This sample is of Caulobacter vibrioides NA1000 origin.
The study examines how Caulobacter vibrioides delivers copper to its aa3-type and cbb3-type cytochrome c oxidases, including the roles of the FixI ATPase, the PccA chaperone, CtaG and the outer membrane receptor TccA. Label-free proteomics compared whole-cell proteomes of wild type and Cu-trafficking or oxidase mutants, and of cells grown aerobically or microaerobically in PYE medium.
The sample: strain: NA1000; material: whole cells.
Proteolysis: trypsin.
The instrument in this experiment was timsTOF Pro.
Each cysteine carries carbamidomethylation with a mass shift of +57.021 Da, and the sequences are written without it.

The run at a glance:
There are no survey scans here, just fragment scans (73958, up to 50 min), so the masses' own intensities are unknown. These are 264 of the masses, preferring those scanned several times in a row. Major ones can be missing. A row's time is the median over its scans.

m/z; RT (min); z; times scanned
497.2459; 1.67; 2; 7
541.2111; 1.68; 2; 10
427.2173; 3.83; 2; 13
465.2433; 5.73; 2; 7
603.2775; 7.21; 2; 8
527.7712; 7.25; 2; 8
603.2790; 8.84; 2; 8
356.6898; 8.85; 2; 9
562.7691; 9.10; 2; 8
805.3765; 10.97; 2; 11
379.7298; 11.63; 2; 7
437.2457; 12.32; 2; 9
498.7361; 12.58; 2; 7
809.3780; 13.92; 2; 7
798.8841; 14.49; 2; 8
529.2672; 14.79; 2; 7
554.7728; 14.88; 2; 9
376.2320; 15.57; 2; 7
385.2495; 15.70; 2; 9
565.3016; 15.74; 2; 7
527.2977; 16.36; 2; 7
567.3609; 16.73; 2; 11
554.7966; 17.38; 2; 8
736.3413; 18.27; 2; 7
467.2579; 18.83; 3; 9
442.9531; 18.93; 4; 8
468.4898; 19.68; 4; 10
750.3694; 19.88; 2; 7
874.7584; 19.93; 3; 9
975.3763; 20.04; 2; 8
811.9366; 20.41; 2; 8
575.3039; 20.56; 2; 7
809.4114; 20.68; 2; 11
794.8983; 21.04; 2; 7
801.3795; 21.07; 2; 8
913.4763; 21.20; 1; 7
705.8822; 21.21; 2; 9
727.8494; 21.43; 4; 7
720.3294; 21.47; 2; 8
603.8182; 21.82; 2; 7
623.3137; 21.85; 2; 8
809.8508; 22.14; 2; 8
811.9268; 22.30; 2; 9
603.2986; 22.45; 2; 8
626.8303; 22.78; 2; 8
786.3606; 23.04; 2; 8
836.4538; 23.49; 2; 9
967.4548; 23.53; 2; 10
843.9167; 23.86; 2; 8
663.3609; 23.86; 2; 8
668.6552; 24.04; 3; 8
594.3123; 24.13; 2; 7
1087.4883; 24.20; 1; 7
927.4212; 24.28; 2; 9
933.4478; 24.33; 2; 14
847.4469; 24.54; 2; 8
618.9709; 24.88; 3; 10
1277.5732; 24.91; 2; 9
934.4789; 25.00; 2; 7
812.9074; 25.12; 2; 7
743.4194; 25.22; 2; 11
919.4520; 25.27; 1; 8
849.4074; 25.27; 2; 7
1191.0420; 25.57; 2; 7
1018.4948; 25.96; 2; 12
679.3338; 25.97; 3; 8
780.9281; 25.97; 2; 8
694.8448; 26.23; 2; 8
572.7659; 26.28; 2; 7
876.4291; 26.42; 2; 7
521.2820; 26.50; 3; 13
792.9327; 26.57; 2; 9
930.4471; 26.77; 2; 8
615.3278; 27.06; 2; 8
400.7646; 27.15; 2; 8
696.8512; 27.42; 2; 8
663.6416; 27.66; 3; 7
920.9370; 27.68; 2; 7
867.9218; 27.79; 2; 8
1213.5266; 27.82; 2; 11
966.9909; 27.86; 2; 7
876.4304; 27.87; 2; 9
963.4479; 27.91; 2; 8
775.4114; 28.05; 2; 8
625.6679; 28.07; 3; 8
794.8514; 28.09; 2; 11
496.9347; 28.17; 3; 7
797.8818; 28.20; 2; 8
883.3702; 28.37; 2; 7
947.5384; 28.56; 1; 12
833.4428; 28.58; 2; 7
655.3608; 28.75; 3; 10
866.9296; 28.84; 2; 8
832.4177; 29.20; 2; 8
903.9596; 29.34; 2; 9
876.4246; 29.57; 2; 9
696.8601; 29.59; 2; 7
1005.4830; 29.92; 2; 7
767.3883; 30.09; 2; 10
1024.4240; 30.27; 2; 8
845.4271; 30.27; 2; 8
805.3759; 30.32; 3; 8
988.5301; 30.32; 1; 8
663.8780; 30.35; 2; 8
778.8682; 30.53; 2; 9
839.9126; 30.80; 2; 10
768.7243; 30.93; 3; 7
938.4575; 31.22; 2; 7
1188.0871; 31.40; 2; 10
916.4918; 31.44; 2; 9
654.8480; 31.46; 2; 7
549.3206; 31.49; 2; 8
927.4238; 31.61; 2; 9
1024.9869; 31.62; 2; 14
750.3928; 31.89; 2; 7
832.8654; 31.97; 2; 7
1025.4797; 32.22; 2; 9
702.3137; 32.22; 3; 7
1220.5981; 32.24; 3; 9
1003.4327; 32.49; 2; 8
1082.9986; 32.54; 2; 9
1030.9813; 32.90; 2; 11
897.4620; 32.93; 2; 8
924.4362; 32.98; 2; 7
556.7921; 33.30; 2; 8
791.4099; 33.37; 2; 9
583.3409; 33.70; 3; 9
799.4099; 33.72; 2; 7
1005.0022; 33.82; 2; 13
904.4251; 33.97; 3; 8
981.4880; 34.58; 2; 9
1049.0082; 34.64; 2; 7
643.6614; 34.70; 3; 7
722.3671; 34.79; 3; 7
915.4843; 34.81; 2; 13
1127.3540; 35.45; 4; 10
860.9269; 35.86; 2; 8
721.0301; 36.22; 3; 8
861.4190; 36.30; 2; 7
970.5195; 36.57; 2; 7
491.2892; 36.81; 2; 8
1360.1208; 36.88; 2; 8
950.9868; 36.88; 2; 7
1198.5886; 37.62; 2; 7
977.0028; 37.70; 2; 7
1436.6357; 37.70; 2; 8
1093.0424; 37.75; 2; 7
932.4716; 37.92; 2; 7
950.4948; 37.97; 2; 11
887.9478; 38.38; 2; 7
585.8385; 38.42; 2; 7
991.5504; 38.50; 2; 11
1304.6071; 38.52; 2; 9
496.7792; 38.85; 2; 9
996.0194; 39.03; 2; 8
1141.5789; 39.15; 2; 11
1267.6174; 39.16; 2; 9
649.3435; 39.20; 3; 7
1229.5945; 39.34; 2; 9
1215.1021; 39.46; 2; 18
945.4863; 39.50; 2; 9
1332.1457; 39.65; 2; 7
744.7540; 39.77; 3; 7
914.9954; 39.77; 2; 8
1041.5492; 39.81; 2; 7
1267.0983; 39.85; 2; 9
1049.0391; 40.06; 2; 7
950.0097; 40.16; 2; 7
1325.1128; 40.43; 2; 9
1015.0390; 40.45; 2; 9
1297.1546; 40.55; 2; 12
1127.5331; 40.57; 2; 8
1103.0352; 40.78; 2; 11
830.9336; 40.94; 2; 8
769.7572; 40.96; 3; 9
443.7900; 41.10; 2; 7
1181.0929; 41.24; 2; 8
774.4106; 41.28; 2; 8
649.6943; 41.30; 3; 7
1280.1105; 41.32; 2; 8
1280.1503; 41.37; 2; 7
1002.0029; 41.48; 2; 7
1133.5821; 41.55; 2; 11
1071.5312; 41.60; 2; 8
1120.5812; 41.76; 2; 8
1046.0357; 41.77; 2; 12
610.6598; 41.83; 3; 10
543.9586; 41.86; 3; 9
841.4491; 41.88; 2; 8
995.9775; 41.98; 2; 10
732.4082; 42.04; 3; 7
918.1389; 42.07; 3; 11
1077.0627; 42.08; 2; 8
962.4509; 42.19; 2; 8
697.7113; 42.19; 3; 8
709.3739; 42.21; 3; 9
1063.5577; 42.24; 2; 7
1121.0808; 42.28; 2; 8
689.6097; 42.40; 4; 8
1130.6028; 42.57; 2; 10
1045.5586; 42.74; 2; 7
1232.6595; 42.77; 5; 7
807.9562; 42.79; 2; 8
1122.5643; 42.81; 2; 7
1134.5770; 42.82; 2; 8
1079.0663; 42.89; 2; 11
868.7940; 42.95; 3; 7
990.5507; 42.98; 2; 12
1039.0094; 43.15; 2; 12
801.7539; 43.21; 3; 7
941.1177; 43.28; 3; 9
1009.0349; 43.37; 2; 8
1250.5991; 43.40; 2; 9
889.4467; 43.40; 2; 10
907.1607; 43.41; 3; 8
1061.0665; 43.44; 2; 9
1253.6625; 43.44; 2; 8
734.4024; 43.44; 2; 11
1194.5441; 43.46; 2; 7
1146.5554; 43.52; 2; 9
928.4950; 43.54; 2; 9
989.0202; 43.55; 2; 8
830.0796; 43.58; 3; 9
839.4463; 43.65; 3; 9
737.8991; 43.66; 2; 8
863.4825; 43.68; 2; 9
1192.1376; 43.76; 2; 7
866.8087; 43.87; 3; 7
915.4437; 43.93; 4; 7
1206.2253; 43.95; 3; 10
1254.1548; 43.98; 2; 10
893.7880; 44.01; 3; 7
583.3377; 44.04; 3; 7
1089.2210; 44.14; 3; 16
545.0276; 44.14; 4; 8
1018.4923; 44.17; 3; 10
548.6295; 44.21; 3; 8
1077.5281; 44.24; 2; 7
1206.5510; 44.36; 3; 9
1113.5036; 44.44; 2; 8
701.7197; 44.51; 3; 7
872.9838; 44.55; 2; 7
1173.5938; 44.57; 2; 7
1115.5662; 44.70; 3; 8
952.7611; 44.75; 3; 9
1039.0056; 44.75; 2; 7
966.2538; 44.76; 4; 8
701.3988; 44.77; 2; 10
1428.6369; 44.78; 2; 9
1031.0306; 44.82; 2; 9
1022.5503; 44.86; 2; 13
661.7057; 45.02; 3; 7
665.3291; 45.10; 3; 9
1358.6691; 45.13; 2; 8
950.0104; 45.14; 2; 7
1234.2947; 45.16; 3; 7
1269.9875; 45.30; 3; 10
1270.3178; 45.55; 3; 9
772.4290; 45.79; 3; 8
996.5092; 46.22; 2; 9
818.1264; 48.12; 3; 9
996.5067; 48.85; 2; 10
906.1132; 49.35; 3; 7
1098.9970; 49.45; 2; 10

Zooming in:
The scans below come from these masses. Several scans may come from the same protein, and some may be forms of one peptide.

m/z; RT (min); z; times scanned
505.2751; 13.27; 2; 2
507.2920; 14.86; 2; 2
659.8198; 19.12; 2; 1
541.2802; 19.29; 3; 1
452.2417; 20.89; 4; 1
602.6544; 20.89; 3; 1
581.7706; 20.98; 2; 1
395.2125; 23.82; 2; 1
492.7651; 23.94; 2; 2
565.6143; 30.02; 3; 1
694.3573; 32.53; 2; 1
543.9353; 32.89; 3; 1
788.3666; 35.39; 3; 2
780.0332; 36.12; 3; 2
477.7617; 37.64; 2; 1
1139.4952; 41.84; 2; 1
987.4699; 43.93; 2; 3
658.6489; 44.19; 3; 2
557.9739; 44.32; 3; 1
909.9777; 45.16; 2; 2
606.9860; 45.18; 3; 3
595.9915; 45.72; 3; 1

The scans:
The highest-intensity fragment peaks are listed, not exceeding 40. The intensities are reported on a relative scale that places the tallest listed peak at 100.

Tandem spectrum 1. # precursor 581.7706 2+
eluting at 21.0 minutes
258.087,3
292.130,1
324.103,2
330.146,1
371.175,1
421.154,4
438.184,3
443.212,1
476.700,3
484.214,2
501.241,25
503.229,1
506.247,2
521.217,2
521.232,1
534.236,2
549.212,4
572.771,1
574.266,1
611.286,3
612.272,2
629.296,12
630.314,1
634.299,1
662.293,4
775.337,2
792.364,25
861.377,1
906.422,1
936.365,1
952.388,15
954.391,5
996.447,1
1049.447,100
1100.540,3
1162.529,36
Call: IPCYQPNDR, probability 0.99
What each peak is: 292.130 (int YQ), 324.103 (int CY), 371.175 (b3+), 421.154 (int PCY), 476.700 (y7++), 484.214 (y4-NH3+), 501.241 (y4+), 534.236 (b4+), 549.212 (int PCYQ), 611.286 (y5-H2O+), 612.272 (y5-NH3+), 629.296 (y5+), 634.299 (a5+), 662.293 (b5+), 775.337 (y6-NH3+), 792.364 (y6+), 952.388 (y7+), 1049.447 (y8+), 1162.529 (precursor+)

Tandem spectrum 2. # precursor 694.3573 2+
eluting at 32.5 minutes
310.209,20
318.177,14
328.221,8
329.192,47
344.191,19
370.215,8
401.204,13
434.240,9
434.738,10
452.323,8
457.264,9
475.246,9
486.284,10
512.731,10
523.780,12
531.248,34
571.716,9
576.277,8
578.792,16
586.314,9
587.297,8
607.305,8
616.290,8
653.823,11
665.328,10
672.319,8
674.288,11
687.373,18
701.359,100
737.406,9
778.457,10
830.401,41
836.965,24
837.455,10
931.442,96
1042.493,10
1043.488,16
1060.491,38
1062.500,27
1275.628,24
Call: LTLETEGLSDGPR, probability 0.99
What each peak is: 310.209 (b3-H2O+), 328.221 (b3+), 329.192 (y3+), 401.204 (int TEGL), 457.264 (b4+), 531.248 (y5+), 587.297 (y11++), 701.359 (y7+), 830.401 (y8+), 931.442 (y9+), 1042.493 (y10-H2O+), 1060.491 (y10+)

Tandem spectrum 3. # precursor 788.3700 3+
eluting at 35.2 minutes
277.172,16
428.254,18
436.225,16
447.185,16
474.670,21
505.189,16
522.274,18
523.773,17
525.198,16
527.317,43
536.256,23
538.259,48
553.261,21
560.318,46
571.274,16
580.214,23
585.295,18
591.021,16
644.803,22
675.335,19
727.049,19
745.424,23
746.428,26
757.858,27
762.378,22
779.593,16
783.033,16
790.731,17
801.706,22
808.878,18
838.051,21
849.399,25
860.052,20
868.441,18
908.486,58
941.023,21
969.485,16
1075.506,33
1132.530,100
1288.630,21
Call: AKVEVFAYYCGPESSDGLNTR, probability 0.99
What each peak is: 428.254 (b4+), 527.317 (b5+), 538.259 (y10++), 560.318 (y5+), 644.803 (b11++), 675.335 (y6+), 745.424 (b7+), 757.858 (b13++), 762.378 (y7+), 849.399 (y8+), 908.486 (b8+), 1075.506 (y10+), 1132.530 (y11+)

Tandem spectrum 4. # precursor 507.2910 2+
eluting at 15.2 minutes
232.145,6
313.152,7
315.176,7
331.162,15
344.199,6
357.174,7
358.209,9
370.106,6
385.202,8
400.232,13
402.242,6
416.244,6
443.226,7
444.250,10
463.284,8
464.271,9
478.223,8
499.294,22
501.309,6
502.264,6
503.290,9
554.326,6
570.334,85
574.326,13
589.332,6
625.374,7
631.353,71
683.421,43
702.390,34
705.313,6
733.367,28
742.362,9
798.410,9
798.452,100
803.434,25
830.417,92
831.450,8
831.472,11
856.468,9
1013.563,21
Call: SKDIAVQPR, probability 0.99
What each peak is: 313.152 (b3-H2O+), 331.162 (b3+), 400.232 (y3+), 444.250 (b4+), 499.294 (y4+), 570.334 (y5+), 683.421 (y6+), 798.452 (y7+)

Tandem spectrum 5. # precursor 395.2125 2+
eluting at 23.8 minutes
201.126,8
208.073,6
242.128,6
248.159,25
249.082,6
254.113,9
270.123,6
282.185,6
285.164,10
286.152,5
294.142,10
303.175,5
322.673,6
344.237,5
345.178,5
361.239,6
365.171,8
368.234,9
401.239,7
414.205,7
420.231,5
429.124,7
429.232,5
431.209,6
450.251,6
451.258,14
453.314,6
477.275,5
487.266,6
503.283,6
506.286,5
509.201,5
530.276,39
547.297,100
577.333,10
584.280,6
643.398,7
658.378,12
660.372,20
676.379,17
Call: unknown

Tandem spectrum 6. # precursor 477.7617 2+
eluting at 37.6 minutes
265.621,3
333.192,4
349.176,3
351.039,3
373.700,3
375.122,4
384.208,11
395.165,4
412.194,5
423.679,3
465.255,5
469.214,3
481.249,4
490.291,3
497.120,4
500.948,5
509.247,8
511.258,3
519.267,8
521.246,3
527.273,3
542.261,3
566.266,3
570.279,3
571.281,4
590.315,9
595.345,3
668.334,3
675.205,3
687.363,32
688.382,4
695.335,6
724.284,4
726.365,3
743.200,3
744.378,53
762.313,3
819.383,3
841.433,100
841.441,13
Call: LPGPAWWK, probability 0.99
What each peak is: 333.192 (y2+), 509.247 (int PGPAW), 519.267 (y3+), 590.315 (y4+), 687.363 (y5+), 744.378 (y6+), 841.433 (y7+)

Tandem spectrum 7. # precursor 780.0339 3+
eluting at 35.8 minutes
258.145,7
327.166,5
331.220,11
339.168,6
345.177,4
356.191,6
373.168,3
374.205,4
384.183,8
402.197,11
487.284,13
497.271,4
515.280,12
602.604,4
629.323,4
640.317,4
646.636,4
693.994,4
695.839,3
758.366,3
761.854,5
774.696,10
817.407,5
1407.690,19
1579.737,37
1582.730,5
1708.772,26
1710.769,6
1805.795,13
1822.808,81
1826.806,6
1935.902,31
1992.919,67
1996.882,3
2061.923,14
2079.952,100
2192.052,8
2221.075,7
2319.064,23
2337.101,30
Call: no confident match
A peptide near this m/z would explain some peaks: SGLSGLNEGDQVAYELEEDRR, charge 3, m/z 779.70; its peaks: 258.145 (b3+), 331.220 (y2+), 345.177 (b4+), 402.197 (b5+), 515.280 (b6+), 629.323 (b7+), 758.366 (b8+), 1407.690 (y11+), 1579.737 (y13+), 1708.772 (y14+), 1935.902 (y16+), 1992.919 (y17+), 2079.952 (y18+)

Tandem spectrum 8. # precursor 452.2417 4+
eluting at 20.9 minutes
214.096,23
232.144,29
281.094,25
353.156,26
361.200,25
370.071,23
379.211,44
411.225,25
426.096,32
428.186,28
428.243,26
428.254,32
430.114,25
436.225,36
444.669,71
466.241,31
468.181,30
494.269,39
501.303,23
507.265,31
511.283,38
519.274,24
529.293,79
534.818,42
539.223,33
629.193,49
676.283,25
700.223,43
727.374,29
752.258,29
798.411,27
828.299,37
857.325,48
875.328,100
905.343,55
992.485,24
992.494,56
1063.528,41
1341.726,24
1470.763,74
Call: KAIDTITAGHADSHQLK, probability 0.90
What each peak is: 353.156 (int SHQ), 379.211 (int HQL), 411.225 (b4-NH3+), 428.254 (b4+), 466.241 (int SHQL), 468.181 (int DSHQ), 501.303 (a5+), 511.283 (b5-H2O+), 529.293 (b5+), 727.374 (y6+), 798.411 (y7+), 992.494 (y9+), 1063.528 (y10+)

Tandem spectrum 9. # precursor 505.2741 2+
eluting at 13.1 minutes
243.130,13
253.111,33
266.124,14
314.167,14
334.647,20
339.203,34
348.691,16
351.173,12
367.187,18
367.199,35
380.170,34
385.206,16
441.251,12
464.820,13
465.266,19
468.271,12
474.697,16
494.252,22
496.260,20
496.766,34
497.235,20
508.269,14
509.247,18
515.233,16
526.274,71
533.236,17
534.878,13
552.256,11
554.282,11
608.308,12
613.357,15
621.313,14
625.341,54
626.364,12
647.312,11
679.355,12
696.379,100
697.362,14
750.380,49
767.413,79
Call: IEAGHVEVR, probability 0.65
What each peak is: 243.130 (b2+), 266.124 (int AGH), 314.167 (b3+), 348.691 (y6++), 496.260 (precursor-H2O++), 496.766 (precursor-NH3++), 679.355 (y6-NH3+), 696.379 (y6+), 750.380 (y7-NH3+), 767.413 (y7+)

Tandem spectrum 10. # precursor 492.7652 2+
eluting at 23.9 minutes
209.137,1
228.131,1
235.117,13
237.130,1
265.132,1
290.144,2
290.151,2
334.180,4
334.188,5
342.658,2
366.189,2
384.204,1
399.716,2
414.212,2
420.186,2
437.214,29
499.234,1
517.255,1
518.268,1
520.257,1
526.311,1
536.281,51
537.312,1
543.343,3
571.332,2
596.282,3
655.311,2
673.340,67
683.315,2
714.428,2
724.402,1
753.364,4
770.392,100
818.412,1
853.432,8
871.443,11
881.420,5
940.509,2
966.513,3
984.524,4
Call: ITPHVFDR, probability 0.99
What each peak is: 235.117 (int PH), 290.144 (y2+), 334.188 (int PHV), 384.204 (int HVF), 420.186 (y3-NH3+), 437.214 (y3+), 518.268 (y4-H2O+), 536.281 (y4+), 596.282 (int PHVFD), 673.340 (y5+), 753.364 (y6-NH3+), 770.392 (y6+), 853.432 (y7-H2O+), 871.443 (y7+), 984.524 (precursor+)

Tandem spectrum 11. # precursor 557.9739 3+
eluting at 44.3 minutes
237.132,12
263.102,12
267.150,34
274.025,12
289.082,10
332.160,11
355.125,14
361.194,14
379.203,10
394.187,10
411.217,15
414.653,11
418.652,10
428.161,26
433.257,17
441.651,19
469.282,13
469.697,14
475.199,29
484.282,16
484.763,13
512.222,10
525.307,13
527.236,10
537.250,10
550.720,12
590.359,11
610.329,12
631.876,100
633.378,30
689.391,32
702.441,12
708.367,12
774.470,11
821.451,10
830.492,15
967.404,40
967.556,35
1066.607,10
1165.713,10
Call: FFDPVVHQLVETLK, probability 0.99
What each peak is: 237.132 (y4-NH3++), 263.102 (int FD), 267.150 (a2+), 433.257 (int PVVH), 484.282 (y8++), 525.307 (y9-NH3++), 631.876 (y11++), 689.391 (y12++), 702.441 (y6+), 830.492 (y7+), 967.556 (y8+)

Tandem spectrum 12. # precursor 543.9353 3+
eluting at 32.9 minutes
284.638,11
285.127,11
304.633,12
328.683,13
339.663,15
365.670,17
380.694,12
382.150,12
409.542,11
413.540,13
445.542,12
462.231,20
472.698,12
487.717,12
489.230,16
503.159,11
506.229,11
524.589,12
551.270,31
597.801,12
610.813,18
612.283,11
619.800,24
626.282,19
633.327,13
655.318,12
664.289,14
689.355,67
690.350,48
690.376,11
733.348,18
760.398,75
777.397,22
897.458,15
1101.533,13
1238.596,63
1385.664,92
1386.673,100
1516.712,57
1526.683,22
Call: LMFHGFHAGGLSAER, probability 0.99
What each peak is: 284.638 (b5-H2O++), 380.694 (y8++), 413.540 (y12+++), 462.231 (y4+), 551.270 (y11++), 619.800 (y12++), 689.355 (y7+), 733.348 (b6+), 760.398 (y8+), 897.458 (y9+), 1101.533 (y11+), 1238.596 (y12+), 1385.664 (y13+), 1386.673 (y13+ isotope), 1516.712 (y14+)

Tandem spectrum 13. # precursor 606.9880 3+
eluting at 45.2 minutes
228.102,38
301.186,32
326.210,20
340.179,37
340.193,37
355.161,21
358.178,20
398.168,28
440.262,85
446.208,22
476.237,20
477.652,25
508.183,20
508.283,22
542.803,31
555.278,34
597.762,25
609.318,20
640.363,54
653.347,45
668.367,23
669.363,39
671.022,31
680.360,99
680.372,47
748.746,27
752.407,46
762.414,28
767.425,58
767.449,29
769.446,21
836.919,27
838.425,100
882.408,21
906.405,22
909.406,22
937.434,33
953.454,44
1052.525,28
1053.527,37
Call: SAGLPELVVDSAAAYVEK, probability 0.90
What each peak is: 555.278 (b6+), 609.318 (y5+), 640.363 (a7+), 653.347 (int PELVVD), 668.367 (b7+), 680.360 (y6+), 767.425 (b8+), 838.425 (y8+), 953.454 (y9+), 1052.525 (y10+), 1053.527 (y10+ isotope)

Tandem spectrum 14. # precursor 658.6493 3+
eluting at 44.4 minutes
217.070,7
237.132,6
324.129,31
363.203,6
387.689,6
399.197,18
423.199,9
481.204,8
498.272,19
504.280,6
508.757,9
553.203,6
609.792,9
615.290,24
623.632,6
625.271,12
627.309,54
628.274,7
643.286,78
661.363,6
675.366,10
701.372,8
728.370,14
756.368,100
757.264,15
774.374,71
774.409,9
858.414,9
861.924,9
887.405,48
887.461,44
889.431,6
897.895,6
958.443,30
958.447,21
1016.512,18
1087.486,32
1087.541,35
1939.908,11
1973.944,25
Call: DHAVGYLMAELFEVHDK, probability 0.99
What each peak is: 237.132 (int VH), 324.129 (b3+), 387.689 (y6++), 399.197 (y3+), 423.199 (b4+), 481.204 (int EVHD), 498.272 (y4+), 508.757 (y8++), 609.792 (y10++), 615.290 (a6+), 625.271 (b6-H2O+), 627.309 (y5+), 643.286 (b6+), 728.370 (a7+), 756.368 (b7+), 774.374 (y6+), 887.405 (b8+), 887.461 (y7+), 958.443 (b9+), 1016.512 (y8+), 1087.486 (b10+), 1087.541 (y9+), 1973.944 (precursor+)

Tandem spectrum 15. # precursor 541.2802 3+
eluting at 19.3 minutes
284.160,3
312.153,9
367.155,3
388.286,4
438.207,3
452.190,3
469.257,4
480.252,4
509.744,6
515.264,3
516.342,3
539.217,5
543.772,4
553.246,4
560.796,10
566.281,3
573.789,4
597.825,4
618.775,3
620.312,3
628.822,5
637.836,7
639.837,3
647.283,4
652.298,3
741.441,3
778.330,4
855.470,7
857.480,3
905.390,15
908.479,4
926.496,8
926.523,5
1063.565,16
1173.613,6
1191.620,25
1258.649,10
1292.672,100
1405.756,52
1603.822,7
Call: DTITAGHADSHQLKK, probability 0.99
What each peak is: 312.153 (b3-H2O+), 388.286 (y3+), 469.257 (y13+++), 516.342 (y4+), 560.796 (y10++), 637.836 (y12-H2O++), 855.470 (y7+), 926.496 (y8+), 1063.565 (y9+), 1173.613 (y11-H2O+), 1191.620 (y11+), 1292.672 (y12+), 1405.756 (y13+)

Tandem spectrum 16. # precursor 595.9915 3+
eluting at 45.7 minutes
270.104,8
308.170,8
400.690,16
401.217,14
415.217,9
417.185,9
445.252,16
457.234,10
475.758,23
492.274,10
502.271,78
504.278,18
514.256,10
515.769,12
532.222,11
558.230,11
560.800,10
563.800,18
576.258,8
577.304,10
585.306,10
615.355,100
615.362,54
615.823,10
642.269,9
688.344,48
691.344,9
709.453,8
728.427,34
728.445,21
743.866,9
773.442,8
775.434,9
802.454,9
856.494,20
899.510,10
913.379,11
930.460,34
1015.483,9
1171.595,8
Call: GREMTILEQLLGNVGR, probability 0.90
What each peak is: 401.217 (b7++), 445.252 (y4+), 457.234 (b8-NH3++), 502.271 (y5+), 558.230 (b5-NH3+), 577.304 (b10-H2O++), 615.355 (y6+), 688.344 (b6+), 728.445 (y7+), 856.494 (y8+), 930.460 (b8+), 1171.595 (b10+)

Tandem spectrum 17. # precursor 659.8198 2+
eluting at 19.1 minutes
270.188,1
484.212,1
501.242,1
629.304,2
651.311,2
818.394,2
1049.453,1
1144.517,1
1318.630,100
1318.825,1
Against scan 1, this peptide measures about 156.10 Da heavier. Recurring here: that scan's y4+, y5+ and y8+. Moved by the same mass: scan 1's b5+ to 818.394 (b6+ here).
Call: RIPCYQPNDR, probability 0.90
What each peak is: 270.188 (b2+), 484.212 (y4-NH3+), 501.242 (y4+), 629.304 (y5+), 651.311 (precursor-NH3++), 818.394 (b6+), 1049.453 (y8+), 1144.517 (b9+), 1318.630 (precursor+)

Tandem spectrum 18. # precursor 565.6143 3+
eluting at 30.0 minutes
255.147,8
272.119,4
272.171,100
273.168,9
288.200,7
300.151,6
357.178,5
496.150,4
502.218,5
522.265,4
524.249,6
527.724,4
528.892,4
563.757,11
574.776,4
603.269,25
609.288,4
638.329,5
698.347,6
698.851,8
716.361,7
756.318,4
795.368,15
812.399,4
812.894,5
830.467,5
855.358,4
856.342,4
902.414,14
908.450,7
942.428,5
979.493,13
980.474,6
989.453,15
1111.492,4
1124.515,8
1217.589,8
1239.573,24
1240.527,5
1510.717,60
Call: AIDGVLHSGEITDDPR, probability 0.99
What each peak is: 255.147 (y2-NH3+), 272.171 (y2+), 300.151 (b3+), 357.178 (b4+), 502.218 (y4+), 563.757 (y10++), 603.269 (y5+), 698.347 (y13++), 698.851 (y13++ isotope), 716.361 (y6+), 812.399 (y15++), 812.894 (y15++ isotope), 902.414 (y8+), 979.493 (b10+), 989.453 (y9+), 1239.573 (y11+), 1510.717 (y14+)

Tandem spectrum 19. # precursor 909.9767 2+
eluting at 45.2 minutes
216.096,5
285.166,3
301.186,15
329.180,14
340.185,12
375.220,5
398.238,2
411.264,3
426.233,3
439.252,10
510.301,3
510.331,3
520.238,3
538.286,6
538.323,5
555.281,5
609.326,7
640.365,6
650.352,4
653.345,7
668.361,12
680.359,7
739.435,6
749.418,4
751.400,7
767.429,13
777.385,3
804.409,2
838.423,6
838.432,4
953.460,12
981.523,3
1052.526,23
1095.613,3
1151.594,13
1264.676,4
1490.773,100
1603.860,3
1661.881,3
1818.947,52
Same neutral mass as scan 13, in a different charge state and at about the same time. The peaks in common include that scan's b6+, b7+, b8+, y5+, y6+, y8+, y9+ and y10+.
Call: SAGLPELVVDSAAAYVEK, probability 0.99
What each peak is: 216.096 (b3+), 301.186 (a4+), 329.180 (b4+), 340.185 (int LPE), 375.220 (y3+), 398.238 (a5+), 426.233 (b5+), 439.252 (int PELV), 538.286 (y4+), 538.323 (int PELVV), 555.281 (b6+), 609.326 (y5+), 640.365 (a7+), 650.352 (b7-H2O+), 668.361 (b7+), 680.359 (y6+), 739.435 (a8+), 749.418 (b8-H2O+), 751.400 (y7+), 767.429 (b8+), 838.432 (y8+), 953.460 (y9+), 981.523 (b10+), 1052.526 (y10+), 1151.594 (y11+), 1264.676 (y12+), 1490.773 (y14+), 1603.860 (y15+), 1818.947 (precursor+)

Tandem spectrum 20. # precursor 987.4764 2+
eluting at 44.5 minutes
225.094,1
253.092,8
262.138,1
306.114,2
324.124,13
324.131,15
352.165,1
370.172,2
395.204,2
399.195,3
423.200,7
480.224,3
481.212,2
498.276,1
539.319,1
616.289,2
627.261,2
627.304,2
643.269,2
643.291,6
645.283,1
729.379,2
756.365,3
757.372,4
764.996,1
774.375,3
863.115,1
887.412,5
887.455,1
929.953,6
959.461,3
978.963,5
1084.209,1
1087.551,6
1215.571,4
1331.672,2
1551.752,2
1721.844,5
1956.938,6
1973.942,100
The same neutral mass as scan 14, at another charge and at about the same time. Shared peaks include scan 14's b7+, b8+, y3+, y4+, y5+, y6+, y7+ and y9+.
Call: DHAVGYLMAELFEVHDK, probability 0.99
What each peak is: 225.094 (a2+), 253.092 (b2+), 262.138 (y2+), 306.114 (b3-H2O+), 324.131 (b3+), 395.204 (a4+), 399.195 (y3+), 423.200 (b4+), 480.224 (b5+), 498.276 (y4+), 627.304 (y5+), 643.291 (b6+), 756.365 (b7+), 774.375 (y6+), 887.412 (b8+), 887.455 (y7+), 929.953 (y16++), 978.963 (precursor-NH3++), 1087.551 (y9+), 1331.672 (y11+), 1551.752 (y13+), 1721.844 (y15+), 1973.942 (precursor+)

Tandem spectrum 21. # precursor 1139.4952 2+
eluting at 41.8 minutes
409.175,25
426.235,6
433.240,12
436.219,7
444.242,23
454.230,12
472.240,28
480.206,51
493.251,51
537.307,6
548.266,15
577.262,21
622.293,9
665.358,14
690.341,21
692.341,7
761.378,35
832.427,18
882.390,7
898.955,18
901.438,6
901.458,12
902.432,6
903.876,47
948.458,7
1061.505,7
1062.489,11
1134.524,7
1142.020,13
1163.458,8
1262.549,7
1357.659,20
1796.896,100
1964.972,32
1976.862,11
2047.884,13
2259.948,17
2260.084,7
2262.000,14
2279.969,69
Call: TEAGLPEDGFVFCCFN(+0.98)GTQK, probability 0.85
What each peak is: 433.240 (y4+), 444.242 (a5+), 454.230 (b5-H2O+), 472.240 (b5+), 548.266 (y5+), 903.876 (y15++), 1976.862 (y17+), 2047.884 (y18+)

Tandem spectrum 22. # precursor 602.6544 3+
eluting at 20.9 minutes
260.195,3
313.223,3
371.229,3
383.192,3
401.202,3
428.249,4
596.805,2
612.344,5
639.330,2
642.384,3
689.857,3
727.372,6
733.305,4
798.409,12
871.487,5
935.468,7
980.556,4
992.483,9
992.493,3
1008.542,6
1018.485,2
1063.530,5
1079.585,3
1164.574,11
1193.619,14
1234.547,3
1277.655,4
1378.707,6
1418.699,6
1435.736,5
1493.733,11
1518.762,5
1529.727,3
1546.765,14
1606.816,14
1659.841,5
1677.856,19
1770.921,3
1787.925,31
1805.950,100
Same neutral mass as scan 8, in a different charge state and at about the same time. Shared peaks include that scan's b4+, y6+, y7+, y9+ and y10+.
Call: KAIDTITAGHADSHQLK, probability 0.99
What each peak is: 260.195 (y2+), 313.223 (b3+), 371.229 (y3-NH3+), 401.202 (int AIDT), 428.249 (b4+), 612.344 (y5+), 639.330 (y12++), 642.384 (b6+), 689.857 (y13++), 727.372 (y6+), 798.409 (y7+), 871.487 (b9+), 935.468 (y8+), 980.556 (a10+), 992.493 (y9+), 1008.542 (b10+), 1063.530 (y10+), 1079.585 (b11+), 1164.574 (y11+), 1277.655 (y12+), 1378.707 (y13+), 1418.699 (b14+), 1493.733 (y14+), 1518.762 (a15+), 1529.727 (b15-NH3+), 1546.765 (b15+), 1606.816 (y15+), 1659.841 (b16+), 1677.856 (y16+), 1805.950 (precursor+)

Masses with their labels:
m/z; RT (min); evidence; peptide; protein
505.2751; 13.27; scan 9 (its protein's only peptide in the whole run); IEAGHVEVR (uncertain); histidine kinase (A0A290MIM5), if the peptide is right (rests on one peptide)
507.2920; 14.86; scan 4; SKDIAVQPR; GumN superfamily protein (A0A0H3C4G8)
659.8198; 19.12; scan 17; RIPCYQPNDR; protein O-GlcNAc transferase (A0A0H3C799)
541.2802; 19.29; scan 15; DTITAGHADSHQLKK; Amino acid transporter (A0A0H3C3Q5)
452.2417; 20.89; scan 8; KAIDTITAGHADSHQLK; Amino acid transporter (A0A0H3C3Q5)
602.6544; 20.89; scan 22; KAIDTITAGHADSHQLK; Amino acid transporter (A0A0H3C3Q5)
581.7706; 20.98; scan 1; IPCYQPNDR; protein O-GlcNAc transferase (A0A0H3C799)
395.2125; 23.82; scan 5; unlabelled; -
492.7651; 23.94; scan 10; ITPHVFDR; protein O-GlcNAc transferase (A0A0H3C799)
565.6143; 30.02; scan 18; AIDGVLHSGEITDDPR; Carbon-nitrogen hydrolase (A0A0H3CAM9)
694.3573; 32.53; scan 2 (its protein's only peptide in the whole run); LTLETEGLSDGPR; AraC-family transcriptional regulator (A0A0H3C7J2) (rests on one peptide)
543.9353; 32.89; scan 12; LMFHGFHAGGLSAER; Carbon-nitrogen hydrolase (A0A0H3CAM9)
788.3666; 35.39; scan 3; AKVEVFAYYCGPESSDGLNTR; protein O-GlcNAc transferase (A0A0H3C799)
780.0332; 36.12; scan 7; unlabelled; -
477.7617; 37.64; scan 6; LPGPAWWK; GumN superfamily protein (A0A0H3C4G8)
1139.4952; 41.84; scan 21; TEAGLPEDGFVFCCFN(+0.98)GTQK; protein O-GlcNAc transferase (A0A0H3C799)
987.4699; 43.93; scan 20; DHAVGYLMAELFEVHDK; protein O-GlcNAc transferase (A0A0H3C799)
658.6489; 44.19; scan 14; DHAVGYLMAELFEVHDK; protein O-GlcNAc transferase (A0A0H3C799)
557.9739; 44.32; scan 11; FFDPVVHQLVETLK; TetR-family transcriptional regulator (A0A0H3C524)
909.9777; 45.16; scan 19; SAGLPELVVDSAAAYVEK; protein O-GlcNAc transferase (A0A0H3C799)
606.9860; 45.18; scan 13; SAGLPELVVDSAAAYVEK; protein O-GlcNAc transferase (A0A0H3C799)
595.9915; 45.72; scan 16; GREMTILEQLLGNVGR; bamE

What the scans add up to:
- Scans 1, 3, 10, 13, 14, 17, 19, 20 and 21: 7 peptides of protein O-GlcNAc transferase (CCNA_01164, A0A0H3C799). These scans cover residues 262-299, 392-401, 413-440 and 542-559 of its 672 residues.
- Scans 4 and 6: 2 peptides of GumN superfamily protein (CCNA_00732, A0A0H3C4G8). These scans cover residues 75-82 and 213-221 of its 350 residues.
- Scans 8, 15 and 22: 2 peptides of Amino acid transporter (CCNA_00435, A0A0H3C3Q5). These scans cover residues 15-32 of its 483 residues.
- Scans 12 and 18: 2 peptides of Carbon-nitrogen hydrolase (CCNA_03058, A0A0H3CAM9). These scans cover residues 172-186 and 281-296 of its 303 residues.